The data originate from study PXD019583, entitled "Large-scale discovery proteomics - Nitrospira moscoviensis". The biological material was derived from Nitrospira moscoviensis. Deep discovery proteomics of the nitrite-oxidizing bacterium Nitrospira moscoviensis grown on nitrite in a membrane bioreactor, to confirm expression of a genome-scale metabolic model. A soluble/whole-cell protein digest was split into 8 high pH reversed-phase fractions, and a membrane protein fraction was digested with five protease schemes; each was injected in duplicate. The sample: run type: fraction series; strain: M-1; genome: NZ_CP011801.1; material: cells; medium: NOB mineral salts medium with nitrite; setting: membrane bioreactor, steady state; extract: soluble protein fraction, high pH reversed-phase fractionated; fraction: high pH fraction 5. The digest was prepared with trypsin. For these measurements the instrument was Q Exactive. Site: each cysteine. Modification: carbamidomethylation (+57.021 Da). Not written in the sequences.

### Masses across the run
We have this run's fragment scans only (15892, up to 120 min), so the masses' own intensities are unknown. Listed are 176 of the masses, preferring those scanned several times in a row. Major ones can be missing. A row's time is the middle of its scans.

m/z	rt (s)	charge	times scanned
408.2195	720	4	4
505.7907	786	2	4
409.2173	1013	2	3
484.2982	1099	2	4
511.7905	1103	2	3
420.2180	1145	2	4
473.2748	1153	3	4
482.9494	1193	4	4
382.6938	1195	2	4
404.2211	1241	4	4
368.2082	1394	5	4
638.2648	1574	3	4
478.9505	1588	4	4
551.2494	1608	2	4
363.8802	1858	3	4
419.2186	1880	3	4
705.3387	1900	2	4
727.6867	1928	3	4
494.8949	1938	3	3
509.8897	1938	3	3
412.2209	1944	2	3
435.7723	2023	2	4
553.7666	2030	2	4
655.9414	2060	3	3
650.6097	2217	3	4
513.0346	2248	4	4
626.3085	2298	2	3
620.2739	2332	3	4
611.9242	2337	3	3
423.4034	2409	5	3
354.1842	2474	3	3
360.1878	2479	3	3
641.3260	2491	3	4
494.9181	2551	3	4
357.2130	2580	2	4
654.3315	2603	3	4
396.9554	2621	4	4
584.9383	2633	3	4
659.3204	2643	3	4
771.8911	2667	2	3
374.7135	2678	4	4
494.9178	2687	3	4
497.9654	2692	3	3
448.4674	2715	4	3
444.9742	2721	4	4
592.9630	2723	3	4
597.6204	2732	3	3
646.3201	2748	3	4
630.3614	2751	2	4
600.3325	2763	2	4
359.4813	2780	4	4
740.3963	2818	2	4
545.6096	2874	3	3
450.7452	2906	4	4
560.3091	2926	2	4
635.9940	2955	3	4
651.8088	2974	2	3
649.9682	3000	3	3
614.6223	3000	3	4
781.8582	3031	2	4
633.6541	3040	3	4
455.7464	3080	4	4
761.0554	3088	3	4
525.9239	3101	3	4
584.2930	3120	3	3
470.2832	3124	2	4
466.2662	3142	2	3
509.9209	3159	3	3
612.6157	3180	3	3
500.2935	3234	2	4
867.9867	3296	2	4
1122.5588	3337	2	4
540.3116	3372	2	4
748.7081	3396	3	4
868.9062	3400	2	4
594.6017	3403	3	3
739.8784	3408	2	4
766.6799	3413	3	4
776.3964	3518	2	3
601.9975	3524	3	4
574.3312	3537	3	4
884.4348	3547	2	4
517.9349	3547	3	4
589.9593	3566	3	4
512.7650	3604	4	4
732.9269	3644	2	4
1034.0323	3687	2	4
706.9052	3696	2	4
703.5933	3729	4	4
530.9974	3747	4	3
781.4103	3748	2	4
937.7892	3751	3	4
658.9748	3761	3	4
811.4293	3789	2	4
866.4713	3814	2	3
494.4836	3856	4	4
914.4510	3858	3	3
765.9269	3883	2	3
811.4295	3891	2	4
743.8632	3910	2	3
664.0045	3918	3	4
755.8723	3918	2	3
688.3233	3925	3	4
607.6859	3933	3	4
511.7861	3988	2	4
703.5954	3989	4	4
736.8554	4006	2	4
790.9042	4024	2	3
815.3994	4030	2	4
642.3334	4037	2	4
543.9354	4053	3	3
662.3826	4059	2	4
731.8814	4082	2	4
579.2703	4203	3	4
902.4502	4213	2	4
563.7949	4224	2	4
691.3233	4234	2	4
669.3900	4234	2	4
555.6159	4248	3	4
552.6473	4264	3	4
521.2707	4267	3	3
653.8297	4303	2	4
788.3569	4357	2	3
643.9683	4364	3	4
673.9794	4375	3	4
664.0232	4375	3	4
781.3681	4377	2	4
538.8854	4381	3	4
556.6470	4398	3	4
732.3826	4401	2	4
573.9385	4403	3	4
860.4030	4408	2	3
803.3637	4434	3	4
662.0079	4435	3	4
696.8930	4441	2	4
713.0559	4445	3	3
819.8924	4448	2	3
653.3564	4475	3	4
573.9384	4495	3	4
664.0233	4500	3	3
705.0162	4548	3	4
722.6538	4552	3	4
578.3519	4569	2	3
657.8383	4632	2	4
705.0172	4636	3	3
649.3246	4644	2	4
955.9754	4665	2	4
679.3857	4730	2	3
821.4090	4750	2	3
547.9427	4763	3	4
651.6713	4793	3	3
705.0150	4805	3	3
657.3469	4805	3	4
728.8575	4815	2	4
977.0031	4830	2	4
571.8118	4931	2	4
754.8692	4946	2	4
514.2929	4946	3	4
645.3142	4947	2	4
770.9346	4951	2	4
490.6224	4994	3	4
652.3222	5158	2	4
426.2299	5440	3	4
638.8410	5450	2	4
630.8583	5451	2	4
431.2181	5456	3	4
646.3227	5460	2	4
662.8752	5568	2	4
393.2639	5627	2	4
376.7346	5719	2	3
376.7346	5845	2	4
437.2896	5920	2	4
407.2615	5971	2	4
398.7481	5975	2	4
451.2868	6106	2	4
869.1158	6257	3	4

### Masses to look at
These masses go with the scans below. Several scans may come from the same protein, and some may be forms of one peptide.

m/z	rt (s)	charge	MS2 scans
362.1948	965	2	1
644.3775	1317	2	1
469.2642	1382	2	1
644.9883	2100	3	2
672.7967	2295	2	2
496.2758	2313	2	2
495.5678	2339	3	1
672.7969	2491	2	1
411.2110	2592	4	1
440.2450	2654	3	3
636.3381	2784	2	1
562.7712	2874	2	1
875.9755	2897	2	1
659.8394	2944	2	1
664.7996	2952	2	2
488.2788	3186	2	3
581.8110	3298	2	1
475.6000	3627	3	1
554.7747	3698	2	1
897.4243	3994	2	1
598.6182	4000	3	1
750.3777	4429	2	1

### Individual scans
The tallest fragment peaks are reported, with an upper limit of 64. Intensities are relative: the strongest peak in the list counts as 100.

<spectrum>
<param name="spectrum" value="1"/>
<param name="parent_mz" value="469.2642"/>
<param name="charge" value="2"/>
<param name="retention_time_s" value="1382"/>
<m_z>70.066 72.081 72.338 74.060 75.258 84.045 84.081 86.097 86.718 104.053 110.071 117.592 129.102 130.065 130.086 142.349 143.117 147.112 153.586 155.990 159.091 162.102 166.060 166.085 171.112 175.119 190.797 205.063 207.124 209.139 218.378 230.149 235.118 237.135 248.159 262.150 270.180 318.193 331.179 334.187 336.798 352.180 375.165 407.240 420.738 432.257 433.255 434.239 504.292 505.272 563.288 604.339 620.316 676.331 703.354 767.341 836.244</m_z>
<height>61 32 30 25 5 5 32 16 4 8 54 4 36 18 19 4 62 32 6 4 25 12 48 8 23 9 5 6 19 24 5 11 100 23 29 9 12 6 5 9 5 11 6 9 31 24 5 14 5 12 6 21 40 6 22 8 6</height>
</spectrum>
Labelled peaks:
y1 +K	147.11
y2 +T	248.16
y3 +W	434.24
y4 +A	505.27
y5 +V	604.34
y7++ +HV	420.74
b2 +PH	235.12
b3 +V	334.19
b4 +V	433.26
b5 +A	504.29
y1-H2O	129.10
y1-NH3	130.09
y2-H2O	230.15
a2	207.12
internal VA-CO	143.12
internal VA	171.11
internal HV-CO	209.14
internal HV	237.14
internal VVA	270.18
internal HVVA	407.24
imm. P	70.07
imm. V	72.08
imm. T	74.06
imm. K-NH3	84.08
imm. H	110.07
imm. W	159.09
Assignment: PHVVAWTK
Estimated probability: 99%

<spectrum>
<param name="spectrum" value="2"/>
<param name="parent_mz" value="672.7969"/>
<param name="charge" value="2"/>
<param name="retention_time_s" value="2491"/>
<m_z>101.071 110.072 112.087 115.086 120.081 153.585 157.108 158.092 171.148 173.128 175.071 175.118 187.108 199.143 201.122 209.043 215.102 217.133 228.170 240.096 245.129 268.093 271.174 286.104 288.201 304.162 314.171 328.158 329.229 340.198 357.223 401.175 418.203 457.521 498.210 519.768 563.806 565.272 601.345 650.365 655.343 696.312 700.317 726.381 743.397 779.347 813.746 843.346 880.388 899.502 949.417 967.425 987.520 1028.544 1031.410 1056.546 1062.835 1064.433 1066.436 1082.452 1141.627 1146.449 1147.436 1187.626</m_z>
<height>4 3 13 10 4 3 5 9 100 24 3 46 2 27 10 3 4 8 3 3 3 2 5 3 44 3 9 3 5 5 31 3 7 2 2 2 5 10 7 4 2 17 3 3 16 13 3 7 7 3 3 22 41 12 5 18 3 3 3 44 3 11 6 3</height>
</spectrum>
Labelled peaks:
y1 +R	175.12
y2 +E	304.16
y3 +N	418.20
y4 +F	565.27
y5 +M	696.31
y6 +M(+15.99)	843.35
y9 +DST	1146.45
b2 +VV	199.14
b3 +D	314.17
y1-H2O	157.11
y1-NH3	158.09
y3-NH3	401.18
y6-CH4SO	779.35
y8-CH4SO	967.43
y9-CH4SO	1082.45
a2	171.15
imm. R-NH3	112.09
imm. F	120.08
Assignment: VVDSTM(+15.99)MFNER
Estimated probability: 99%
Probable second peptide in the scan: SLRPFPTQELR, charge 2, m/z 672.37; its peaks: b2 201.12, y2 288.20, b3 357.22, b5 601.35, y8 987.52, b9 1056.55

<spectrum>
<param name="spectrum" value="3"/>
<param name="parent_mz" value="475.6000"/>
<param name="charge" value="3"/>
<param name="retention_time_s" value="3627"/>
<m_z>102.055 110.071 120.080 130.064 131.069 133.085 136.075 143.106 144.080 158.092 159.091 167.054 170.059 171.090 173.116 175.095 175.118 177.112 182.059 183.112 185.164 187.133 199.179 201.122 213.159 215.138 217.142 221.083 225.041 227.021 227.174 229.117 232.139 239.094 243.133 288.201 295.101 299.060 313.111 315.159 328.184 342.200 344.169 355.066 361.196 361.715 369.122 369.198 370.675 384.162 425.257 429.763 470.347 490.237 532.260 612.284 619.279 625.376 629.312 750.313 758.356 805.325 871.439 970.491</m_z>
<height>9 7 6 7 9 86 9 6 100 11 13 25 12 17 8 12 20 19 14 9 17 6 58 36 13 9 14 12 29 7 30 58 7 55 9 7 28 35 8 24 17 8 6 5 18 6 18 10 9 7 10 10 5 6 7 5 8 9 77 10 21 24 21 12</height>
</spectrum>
Labelled peaks:
y1 +R	175.12
y2 +G	232.14
y3 +H	369.20
y4 +Y	532.26
y5 +P	629.31
y5++	315.16
y6 +E	758.36
y7 +L	871.44
b2 +LL	227.17
y1-NH3	158.09
y5-NH3	612.28
y6-H2O++	370.68
a2	199.18
internal VEV	328.18
internal LVE	342.20
imm. E	102.06
imm. H	110.07
imm. Y	136.08
Assignment: LLVEVLEPYHGR
Estimated probability: 99%

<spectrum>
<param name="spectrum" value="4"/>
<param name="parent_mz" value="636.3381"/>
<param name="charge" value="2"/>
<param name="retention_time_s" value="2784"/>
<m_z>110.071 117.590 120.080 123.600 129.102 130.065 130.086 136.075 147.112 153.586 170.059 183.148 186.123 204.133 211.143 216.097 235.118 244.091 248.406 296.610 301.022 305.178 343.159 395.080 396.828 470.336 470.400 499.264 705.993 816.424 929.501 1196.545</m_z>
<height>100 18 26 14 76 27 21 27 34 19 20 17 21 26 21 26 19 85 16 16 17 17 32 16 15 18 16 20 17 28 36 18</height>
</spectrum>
Labelled peaks:
y1 +K	147.11
y4 +HSQ	499.26
y7 +GFL	816.42
y8 +L	929.50
b2 +NE	244.09
b3 +V	343.16
y1-H2O	129.10
y1-NH3	130.09
a2	216.10
imm. H	110.07
imm. F	120.08
Assignment: NEVLGFLHSQK
Estimated probability: 99%

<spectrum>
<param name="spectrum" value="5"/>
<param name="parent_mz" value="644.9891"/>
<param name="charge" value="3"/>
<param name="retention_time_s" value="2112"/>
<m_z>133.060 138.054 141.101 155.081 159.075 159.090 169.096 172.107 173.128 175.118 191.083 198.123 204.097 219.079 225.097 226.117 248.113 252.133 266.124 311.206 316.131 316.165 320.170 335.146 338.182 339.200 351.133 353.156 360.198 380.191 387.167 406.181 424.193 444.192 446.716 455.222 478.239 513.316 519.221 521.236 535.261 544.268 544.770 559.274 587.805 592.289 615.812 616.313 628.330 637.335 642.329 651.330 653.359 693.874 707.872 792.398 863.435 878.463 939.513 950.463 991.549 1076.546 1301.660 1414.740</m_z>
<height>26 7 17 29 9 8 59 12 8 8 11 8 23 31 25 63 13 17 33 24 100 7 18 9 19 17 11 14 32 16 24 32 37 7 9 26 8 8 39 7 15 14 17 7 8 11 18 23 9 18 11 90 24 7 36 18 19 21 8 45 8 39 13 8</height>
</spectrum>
Labelled peaks:
y1 +R	175.12
y12++	587.81
b13	1301.66
Assignment: LMGIESQGMVLAAGDADVR
Estimated probability: 60%

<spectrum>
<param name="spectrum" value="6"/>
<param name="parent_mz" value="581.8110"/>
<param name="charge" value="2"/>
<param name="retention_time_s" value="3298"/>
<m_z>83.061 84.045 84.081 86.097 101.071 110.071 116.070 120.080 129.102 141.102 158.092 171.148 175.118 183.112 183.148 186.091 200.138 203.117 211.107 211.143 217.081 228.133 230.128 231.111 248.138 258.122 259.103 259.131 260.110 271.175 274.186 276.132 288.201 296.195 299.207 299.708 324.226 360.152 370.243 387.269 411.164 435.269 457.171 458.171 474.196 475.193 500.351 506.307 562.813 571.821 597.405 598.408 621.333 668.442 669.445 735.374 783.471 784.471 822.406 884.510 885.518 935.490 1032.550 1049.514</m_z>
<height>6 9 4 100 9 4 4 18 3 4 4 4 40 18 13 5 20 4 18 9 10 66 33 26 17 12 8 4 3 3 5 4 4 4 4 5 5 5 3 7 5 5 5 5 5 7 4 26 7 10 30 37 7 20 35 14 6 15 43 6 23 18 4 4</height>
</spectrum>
Labelled peaks:
y1 +R	175.12
y2 +I	288.20
y3 +F	435.27
y4 +A	506.31
y5 +D	621.33
y6 +N	735.37
y7 +S	822.41
y8 +I	935.49
b2 +LN	228.13
y1-NH3	158.09
y2-NH3	271.18
b2-NH3	211.11
a2	200.14
imm. L/I	86.10
imm. F	120.08
Assignment: LNISNDAFIR
Estimated probability: 99%
Probable second peptide in the scan: QFTDAPILVR, charge 2, m/z 580.32; its peaks: y2 274.19, b2 276.13, y3 387.27, y4 500.35, y5 597.41, y6 668.44, y7 783.47, y8 884.51

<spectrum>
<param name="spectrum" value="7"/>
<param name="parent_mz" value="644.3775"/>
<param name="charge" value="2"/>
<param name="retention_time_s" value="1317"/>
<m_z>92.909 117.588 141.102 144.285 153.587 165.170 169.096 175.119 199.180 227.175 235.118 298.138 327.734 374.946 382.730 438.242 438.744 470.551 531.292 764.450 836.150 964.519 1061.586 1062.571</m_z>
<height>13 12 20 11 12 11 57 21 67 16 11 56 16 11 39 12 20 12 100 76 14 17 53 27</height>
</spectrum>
Labelled peaks:
y1 +R	175.12
y6	764.45
y6++	382.73
y8 +AE	964.52
y9 +P	1061.59
y9++	531.29
b2 +LI	227.18
y7-H2O++	438.24
a2	199.18
internal PA-CO	141.10
internal PA	169.10
internal PH	235.12
internal PAE	298.14
Assignment: LIPAEPHNLKR
Estimated probability: 90%

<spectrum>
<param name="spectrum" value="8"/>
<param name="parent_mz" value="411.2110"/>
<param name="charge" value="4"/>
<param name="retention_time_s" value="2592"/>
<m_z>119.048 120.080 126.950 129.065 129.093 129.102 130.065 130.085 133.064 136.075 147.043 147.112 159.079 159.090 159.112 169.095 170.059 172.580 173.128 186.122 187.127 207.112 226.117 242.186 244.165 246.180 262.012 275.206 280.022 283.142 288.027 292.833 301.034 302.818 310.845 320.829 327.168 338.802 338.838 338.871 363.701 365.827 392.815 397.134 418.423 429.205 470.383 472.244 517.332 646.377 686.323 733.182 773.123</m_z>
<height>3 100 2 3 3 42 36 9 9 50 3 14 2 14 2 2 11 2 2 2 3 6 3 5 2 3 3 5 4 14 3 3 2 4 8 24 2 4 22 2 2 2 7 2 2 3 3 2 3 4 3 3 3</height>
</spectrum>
Labelled peaks: none
Assignment: no reliable match

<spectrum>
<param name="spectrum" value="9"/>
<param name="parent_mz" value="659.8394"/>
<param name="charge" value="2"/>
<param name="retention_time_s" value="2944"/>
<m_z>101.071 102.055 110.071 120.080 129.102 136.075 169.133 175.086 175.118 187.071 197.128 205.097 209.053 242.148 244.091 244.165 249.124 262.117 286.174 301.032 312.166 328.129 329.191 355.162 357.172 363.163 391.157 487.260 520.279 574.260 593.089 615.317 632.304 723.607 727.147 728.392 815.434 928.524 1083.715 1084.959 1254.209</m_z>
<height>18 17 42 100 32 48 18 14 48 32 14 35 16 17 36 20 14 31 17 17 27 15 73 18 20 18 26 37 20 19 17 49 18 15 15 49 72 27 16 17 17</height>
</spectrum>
Labelled peaks:
y1 +R	175.12
y3 +PG	329.19
y5 +GT	487.26
y6 +Q	615.32
y8 +SI	815.43
y9 +L	928.52
b2 +FG	205.10
b3 +G	262.12
b4 +E	391.16
y3-NH3	312.17
y10-H2O++	520.28
a4	363.16
internal GE	187.07
internal IQ	242.15
internal GGE	244.09
imm. Q	101.07
imm. E	102.06
imm. F	120.08
Assignment: FGGELSIQGTPGR
Estimated probability: 99%

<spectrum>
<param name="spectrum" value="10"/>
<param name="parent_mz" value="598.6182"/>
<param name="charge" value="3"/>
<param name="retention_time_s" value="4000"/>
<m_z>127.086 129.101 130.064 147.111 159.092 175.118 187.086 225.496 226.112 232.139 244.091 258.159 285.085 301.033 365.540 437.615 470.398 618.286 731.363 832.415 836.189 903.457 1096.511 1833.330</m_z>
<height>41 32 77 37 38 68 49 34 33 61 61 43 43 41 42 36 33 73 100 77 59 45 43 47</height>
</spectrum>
Labelled peaks:
y1 +R	175.12
y2 +G	232.14
y5 +EQE	618.29
y6 +L	731.36
y7 +T	832.42
y8 +A	903.46
a2	258.16
internal DQ	244.09
imm. W	159.09
Assignment: VWDQFSQATLEQEGR
Estimated probability: 90%

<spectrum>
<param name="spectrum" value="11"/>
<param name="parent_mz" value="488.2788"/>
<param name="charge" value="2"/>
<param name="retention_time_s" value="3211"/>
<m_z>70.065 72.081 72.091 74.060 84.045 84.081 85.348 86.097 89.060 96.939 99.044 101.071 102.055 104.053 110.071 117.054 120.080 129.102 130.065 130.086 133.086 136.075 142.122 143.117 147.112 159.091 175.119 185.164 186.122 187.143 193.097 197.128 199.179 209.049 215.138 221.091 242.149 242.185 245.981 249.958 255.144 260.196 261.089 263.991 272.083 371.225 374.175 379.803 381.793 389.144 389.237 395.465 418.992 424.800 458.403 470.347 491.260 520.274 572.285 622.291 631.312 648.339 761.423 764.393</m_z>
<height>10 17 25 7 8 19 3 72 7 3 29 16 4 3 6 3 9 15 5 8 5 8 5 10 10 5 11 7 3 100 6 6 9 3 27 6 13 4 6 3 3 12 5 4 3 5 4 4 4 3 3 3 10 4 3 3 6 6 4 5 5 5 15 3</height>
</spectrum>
Labelled peaks:
y1 +K	147.11
y2 +L	260.20
y3 +E	389.24
y4 +M	520.27
y5 +Q	648.34
y6 +L	761.42
b2 +TL	215.14
y1-H2O	129.10
y1-NH3	130.09
y2-H2O	242.19
y3-H2O	371.23
y5-NH3	631.31
b2-H2O	197.13
a1	74.06
a2	187.14
internal LQ	242.15
internal ME	261.09
internal MEL	374.18
internal QME	389.14
imm. E-H2O	84.05
imm. K-NH3	84.08
imm. L/I	86.10
imm. Q	101.07
imm. E	102.06
imm. M	104.05
Assignment: TLLQMELK
Estimated probability: 99%

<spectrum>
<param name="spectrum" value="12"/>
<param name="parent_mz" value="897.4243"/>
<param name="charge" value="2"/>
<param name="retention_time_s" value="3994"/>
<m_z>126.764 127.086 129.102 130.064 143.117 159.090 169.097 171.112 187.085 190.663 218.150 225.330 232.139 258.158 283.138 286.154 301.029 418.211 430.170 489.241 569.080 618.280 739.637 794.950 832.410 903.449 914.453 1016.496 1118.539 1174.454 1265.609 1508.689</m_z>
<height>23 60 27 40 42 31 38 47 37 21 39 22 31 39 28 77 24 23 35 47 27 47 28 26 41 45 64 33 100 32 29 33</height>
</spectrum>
Same neutral mass as scan 10, at another charge and at about the same time. Shared peaks include scan 10's y2, y5, y7 and y8.
Labelled peaks:
y2 +GR	232.14
y4 +QE	489.24
y5 +E	618.28
y7 +TL	832.41
y8 +A	903.45
y10 +SQ	1118.54
y11 +F	1265.61
y13 +DQ	1508.69
b2 +VW	286.15
a2	258.16
internal WDQ	430.17
imm. W	159.09
Assignment: VWDQFSQATLEQEGR
Estimated probability: 99%

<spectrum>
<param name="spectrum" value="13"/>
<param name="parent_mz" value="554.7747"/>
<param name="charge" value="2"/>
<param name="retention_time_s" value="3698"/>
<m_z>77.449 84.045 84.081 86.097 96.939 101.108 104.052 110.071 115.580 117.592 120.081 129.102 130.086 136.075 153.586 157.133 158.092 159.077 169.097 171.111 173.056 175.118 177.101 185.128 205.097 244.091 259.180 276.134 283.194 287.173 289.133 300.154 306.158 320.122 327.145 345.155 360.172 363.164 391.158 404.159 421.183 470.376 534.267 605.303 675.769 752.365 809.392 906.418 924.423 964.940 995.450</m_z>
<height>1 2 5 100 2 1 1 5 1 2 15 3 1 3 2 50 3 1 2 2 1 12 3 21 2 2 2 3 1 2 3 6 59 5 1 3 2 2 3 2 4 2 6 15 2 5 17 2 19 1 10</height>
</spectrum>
Labelled peaks:
y1 +R	175.12
y2 +M	306.16
y3 +D	421.18
y4 +L	534.27
y5 +A	605.30
y6 +F	752.37
y7 +G	809.39
y8 +D	924.42
y9 +A	995.45
b2 +LA	185.13
b3 +D	300.15
y1-NH3	158.09
y2-NH3	289.13
y3-NH3	404.16
y8-H2O	906.42
a2	157.13
internal DG	173.06
internal GF-CO	177.10
internal GF	205.10
internal ADG	244.09
internal GFA	276.13
internal DGF	320.12
internal ADGF	391.16
imm. L/I	86.10
imm. M	104.05
imm. F	120.08
Assignment: LADGFALDMR
Estimated probability: 99%

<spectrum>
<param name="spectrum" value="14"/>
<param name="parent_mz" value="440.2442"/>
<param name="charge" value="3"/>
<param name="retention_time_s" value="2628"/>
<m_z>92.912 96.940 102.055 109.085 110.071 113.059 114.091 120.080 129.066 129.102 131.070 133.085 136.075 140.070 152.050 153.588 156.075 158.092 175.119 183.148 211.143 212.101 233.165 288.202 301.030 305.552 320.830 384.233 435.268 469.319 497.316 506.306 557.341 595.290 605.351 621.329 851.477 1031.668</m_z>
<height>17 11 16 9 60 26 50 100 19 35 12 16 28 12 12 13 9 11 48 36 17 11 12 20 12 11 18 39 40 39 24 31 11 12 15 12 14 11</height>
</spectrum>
Compared with scan 6, the neutral mass is about 156.10 Da heavier. Recurring here: that scan's y1, y2, y3, y4 and y5. Shifted by that mass: scan 6's b2 to 384.23 (b3 here).
Labelled peaks:
y1 +R	175.12
y2 +I	288.20
y3 +F	435.27
y4 +A	506.31
y5 +D	621.33
b3 +RLN	384.23
b4 +I	497.32
y1-NH3	158.09
a4	469.32
imm. F	120.08
Assignment: RLNISNDAFIR
Estimated probability: 99%

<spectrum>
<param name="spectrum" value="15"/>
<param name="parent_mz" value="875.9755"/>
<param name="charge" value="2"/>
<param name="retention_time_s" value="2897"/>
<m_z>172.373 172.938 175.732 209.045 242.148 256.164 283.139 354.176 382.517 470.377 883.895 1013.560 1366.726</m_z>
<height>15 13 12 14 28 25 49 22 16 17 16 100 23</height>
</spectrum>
Labelled peaks:
y11	1013.56
y15	1366.73
b3 +AAL	256.16
internal LQ	242.15
internal QPG	283.14
internal PGQA	354.18
Assignment: AALQPGQAPPGATVSLSGK isolated at M+1
Estimated probability: 60%

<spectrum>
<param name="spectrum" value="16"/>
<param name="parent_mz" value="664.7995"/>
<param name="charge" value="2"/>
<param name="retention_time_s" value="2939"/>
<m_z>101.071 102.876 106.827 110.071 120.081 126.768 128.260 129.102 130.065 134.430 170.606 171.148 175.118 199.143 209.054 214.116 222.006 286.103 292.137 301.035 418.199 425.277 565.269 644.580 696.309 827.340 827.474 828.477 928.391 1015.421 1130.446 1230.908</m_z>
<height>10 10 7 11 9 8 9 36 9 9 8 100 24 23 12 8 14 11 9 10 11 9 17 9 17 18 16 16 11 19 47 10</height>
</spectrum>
Against scan 2, this peptide measures about 15.99 Da lighter. The peaks in common include scan 2's b2, y1, y3, y4 and y5. Shifted by that mass: scan 2's y6 to 827.34, y9 to 1130.45.
Labelled peaks:
y1 +R	175.12
y3 +NE	418.20
y4 +F	565.27
y5 +M	696.31
y6 +M	827.34
y7 +T	928.39
y8 +S	1015.42
y9 +D	1130.45
b2 +VV	199.14
a2	171.15
imm. F	120.08
Assignment: VVDSTMMFNER
Estimated probability: 99%

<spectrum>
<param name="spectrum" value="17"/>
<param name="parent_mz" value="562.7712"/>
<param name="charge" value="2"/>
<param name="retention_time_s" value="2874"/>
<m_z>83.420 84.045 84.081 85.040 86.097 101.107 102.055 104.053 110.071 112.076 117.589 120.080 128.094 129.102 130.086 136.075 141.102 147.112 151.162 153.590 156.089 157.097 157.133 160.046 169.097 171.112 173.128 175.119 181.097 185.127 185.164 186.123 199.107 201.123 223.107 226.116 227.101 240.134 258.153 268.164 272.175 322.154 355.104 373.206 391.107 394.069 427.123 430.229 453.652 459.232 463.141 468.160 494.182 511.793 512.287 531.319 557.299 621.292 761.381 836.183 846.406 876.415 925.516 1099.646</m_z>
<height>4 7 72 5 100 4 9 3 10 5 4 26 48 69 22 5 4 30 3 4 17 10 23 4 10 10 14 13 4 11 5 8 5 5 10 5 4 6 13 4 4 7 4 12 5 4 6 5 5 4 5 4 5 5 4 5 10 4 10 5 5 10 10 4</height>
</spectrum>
Relative to scan 13, the neutral mass is about 15.99 Da heavier. The peaks in common include that scan's b2 and y1. Shifted by that mass: scan 13's y2 to 322.15, y5 to 621.29.
Labelled peaks:
y1 +R	175.12
y2 +M(+15.99)	322.15
y5 +ALD	621.29
b2 +LA	185.13
y8-CH4SO	876.42
a2	157.13
imm. L/I	86.10
imm. M	104.05
imm. F	120.08
Assignment: LADGFALDM(+15.99)R
Estimated probability: 90%

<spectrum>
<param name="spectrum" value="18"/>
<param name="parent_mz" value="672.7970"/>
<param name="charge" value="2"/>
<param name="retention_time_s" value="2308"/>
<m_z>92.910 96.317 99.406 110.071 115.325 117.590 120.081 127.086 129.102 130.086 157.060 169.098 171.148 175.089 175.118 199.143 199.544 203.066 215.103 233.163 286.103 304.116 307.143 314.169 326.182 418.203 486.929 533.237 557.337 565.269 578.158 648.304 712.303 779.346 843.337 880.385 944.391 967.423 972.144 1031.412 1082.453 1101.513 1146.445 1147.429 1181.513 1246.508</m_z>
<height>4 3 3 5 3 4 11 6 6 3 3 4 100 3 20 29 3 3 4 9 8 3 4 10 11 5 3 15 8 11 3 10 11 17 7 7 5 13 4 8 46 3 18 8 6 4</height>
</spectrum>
The same precursor as scan 2, but 3 min earlier. A modification may sit on another residue here, which would move the fragments between the two sites. The peaks in common include that scan's b2, b3, y1, y3, y4, y6 and y9.
Labelled peaks:
y1 +R	175.12
y3 +NE	418.20
y4 +F	565.27
y5 +M(+15.99)	712.30
y6 +M	843.34
y7 +T	944.39
y8 +S	1031.41
y9 +D	1146.45
b2 +VV	199.14
b3 +D	314.17
y5-CH4SO	648.30
y6-CH4SO	779.35
y8-CH4SO	967.42
y9-CH4SO	1082.45
y10-CH4SO	1181.51
a2	171.15
internal DS	203.07
internal VD	215.10
imm. F	120.08
Assignment: VVDSTMM(+15.99)FNER
Estimated probability: 95%

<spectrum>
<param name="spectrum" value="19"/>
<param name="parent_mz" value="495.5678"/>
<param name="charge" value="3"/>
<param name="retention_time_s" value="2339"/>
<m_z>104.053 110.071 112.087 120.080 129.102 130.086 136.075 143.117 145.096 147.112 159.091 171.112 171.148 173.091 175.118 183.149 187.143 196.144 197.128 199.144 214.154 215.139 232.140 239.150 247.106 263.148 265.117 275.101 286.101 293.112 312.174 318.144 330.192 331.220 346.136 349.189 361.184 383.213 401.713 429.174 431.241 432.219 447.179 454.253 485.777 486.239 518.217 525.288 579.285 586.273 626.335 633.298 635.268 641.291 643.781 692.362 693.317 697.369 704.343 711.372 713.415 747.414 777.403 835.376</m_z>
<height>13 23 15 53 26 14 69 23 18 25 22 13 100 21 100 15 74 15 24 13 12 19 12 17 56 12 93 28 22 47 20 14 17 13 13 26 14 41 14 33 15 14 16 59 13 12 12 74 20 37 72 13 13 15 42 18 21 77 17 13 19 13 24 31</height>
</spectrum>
Labelled peaks:
y1 +R	175.12
y2 +R	331.22
y5++ +FNE	361.18
y9++	586.27
y10++ +D	643.78
y11++ +V	693.32
b2 +VV	199.14
b6	633.30
y5-NH3	704.34
y6-NH3	835.38
y10-NH3++	635.27
a2	171.15
imm. M	104.05
imm. R-NH3	112.09
imm. F	120.08
Assignment: VVDSTMMFNERR
Estimated probability: 99%

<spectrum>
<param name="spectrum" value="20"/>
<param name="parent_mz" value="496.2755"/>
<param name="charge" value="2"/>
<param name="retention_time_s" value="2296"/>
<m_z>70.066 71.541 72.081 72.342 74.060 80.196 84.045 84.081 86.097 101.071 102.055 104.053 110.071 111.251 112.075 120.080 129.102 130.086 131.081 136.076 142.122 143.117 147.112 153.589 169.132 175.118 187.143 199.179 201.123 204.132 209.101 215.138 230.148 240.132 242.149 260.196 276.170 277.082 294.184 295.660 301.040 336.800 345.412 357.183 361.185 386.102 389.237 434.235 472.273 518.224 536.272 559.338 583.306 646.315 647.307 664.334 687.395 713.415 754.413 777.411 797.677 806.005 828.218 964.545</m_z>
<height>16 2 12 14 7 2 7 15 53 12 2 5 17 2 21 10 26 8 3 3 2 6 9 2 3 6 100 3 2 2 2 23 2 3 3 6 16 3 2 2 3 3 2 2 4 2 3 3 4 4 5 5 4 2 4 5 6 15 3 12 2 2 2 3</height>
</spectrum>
Compared with scan 11, the neutral mass is about 15.99 Da heavier. Recurring here: that scan's b2, y1, y2 and y3. Shifted by that mass: that scan's y4 to 536.27, y5 to 664.33, y6 to 777.41.
Labelled peaks:
y1 +K	147.11
y2 +L	260.20
y3 +E	389.24
y4 +M(+15.99)	536.27
y5 +Q	664.33
y6 +L	777.41
b2 +TL	215.14
y1-H2O	129.10
y1-NH3	130.09
y4-CH4SO	472.27
y5-H2O	646.32
y5-NH3	647.31
y6-CH4SO	713.42
a1	74.06
a2	187.14
internal LQ	242.15
internal M(+15.99)E	277.08
internal LQM(+15.99)E	518.22
imm. E-H2O	84.05
imm. K-NH3	84.08
imm. L/I	86.10
imm. Q	101.07
imm. E	102.06
imm. M	104.05
Assignment: TLLQM(+15.99)ELK
Estimated probability: 99%

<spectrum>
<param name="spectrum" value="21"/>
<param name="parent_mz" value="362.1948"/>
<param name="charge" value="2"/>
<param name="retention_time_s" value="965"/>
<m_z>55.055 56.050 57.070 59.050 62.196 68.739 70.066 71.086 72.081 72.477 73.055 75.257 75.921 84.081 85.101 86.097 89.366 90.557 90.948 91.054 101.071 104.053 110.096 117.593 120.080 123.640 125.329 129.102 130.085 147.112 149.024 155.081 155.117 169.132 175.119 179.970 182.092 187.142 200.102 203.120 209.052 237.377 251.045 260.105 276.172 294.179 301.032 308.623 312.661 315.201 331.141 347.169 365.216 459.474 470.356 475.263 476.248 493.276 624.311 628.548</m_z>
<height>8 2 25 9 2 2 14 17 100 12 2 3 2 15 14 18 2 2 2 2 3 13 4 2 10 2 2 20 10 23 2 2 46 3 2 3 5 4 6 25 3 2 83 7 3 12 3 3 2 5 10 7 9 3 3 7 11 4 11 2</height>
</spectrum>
Labelled peaks:
y1 +K	147.11
y2 +F	294.18
y3 +A	365.22
b3 +AGM	260.11
y1-H2O	129.10
y1-NH3	130.09
y2-H2O	276.17
a2	101.07
imm. V	72.08
imm. K-NH3	84.08
imm. M	104.05
imm. F	120.08
Assignment: AGMVAFK
Estimated probability: 90%

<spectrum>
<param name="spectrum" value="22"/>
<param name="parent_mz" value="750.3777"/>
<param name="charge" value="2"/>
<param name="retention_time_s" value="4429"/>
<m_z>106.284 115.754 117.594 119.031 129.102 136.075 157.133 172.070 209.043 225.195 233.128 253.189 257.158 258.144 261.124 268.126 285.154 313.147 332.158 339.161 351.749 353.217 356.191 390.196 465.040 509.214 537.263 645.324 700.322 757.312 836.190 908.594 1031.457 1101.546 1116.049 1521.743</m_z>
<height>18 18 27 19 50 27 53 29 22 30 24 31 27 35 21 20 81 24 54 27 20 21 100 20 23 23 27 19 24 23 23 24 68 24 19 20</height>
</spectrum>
Labelled peaks:
y3 +DQK	390.20
y4 +F	537.26
y5 +Y	700.32
b4	356.19
y1-H2O	129.10
y2-H2O	257.16
y2-NH3	258.14
b4-NH3	339.16
a2	157.13
internal LNG	285.15
internal PYA	332.16
imm. Y	136.08
Assignment: ALNGLPYAYFDQK
Estimated probability: 90%

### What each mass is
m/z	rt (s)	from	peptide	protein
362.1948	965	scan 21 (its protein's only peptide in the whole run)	AGMVAFK	Putative Murein hydrolase EnvC (A0A0K2GG90) (rests on one peptide)
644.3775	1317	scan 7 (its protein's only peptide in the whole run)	LIPAEPHNLKR	Antitoxin (A0A0K2GAH6) (rests on one peptide)
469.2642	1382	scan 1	PHVVAWTK	Uncharacterized protein (A0A0K2GCG4)
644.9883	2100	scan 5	LMGIESQGMVLAAGDADVR (uncertain)	metG, if the peptide is right
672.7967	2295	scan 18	VVDSTMM(+15.99)FNER	Uncharacterized protein (A0A0K2GCG4)
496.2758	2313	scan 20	TLLQM(+15.99)ELK	Uncharacterized protein (A0A0K2GCG4)
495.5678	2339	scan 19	VVDSTMMFNERR	Uncharacterized protein (A0A0K2GCG4)
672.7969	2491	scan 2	VVDSTM(+15.99)MFNER	Uncharacterized protein (A0A0K2GCG4)
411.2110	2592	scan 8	no label	-
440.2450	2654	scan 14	RLNISNDAFIR	metG
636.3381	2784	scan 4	NEVLGFLHSQK	metG
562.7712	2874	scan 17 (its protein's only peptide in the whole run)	LADGFALDM(+15.99)R	Putative Type IV pili biogenesis protein PilQ (A0A0K2G9X9) (rests on one peptide)
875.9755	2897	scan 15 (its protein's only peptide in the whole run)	AALQPGQAPPGATVSLSGK isolated at M+1 (uncertain)	IPT/TIG domain-containing protein (A0A0K2GEH7), if the peptide is right (rests on one peptide)
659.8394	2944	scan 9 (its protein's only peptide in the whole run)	FGGELSIQGTPGR	Nitrogen regulation protein B (A0A0K2GHC1) (rests on one peptide)
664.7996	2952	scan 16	VVDSTMMFNER	Uncharacterized protein (A0A0K2GCG4)
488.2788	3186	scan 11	TLLQMELK	Uncharacterized protein (A0A0K2GCG4)
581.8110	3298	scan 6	LNISNDAFIR	metG
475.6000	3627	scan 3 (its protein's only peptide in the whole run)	LLVEVLEPYHGR	site-specific DNA-methyltransferase (adenine-specific) (A0A0K2GA90) (rests on one peptide)
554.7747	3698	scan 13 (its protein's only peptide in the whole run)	LADGFALDMR	Putative Type IV pili biogenesis protein PilQ (A0A0K2G9X9) (rests on one peptide)
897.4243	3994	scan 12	VWDQFSQATLEQEGR	DHHA1 domain-containing protein (A0A0K2GI92)
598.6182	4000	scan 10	VWDQFSQATLEQEGR	DHHA1 domain-containing protein (A0A0K2GI92)
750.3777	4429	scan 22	ALNGLPYAYFDQK	DHHA1 domain-containing protein (A0A0K2GI92)

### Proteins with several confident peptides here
- Scans 1, 2, 11, 16, 18, 19 and 20: 4 peptides of Uncharacterized protein (NITMOv2_2235, A0A0K2GCG4). These scans cover residues 53-64, 85-92 and 94-101 of its 141 residues.
- Scans 4, 6 and 14: 3 peptides of Methionine--tRNA ligase (metG, A0A0K2GGT8). These scans cover residues 86-96 and 190-200 of its 662 residues. Scan 5 may belong here too.
- Scans 10, 12 and 22: 2 peptides of DHHA1 domain-containing protein (NITMOv2_4288, A0A0K2GI92). These scans cover residues 95-107 and 159-173 of its 291 residues.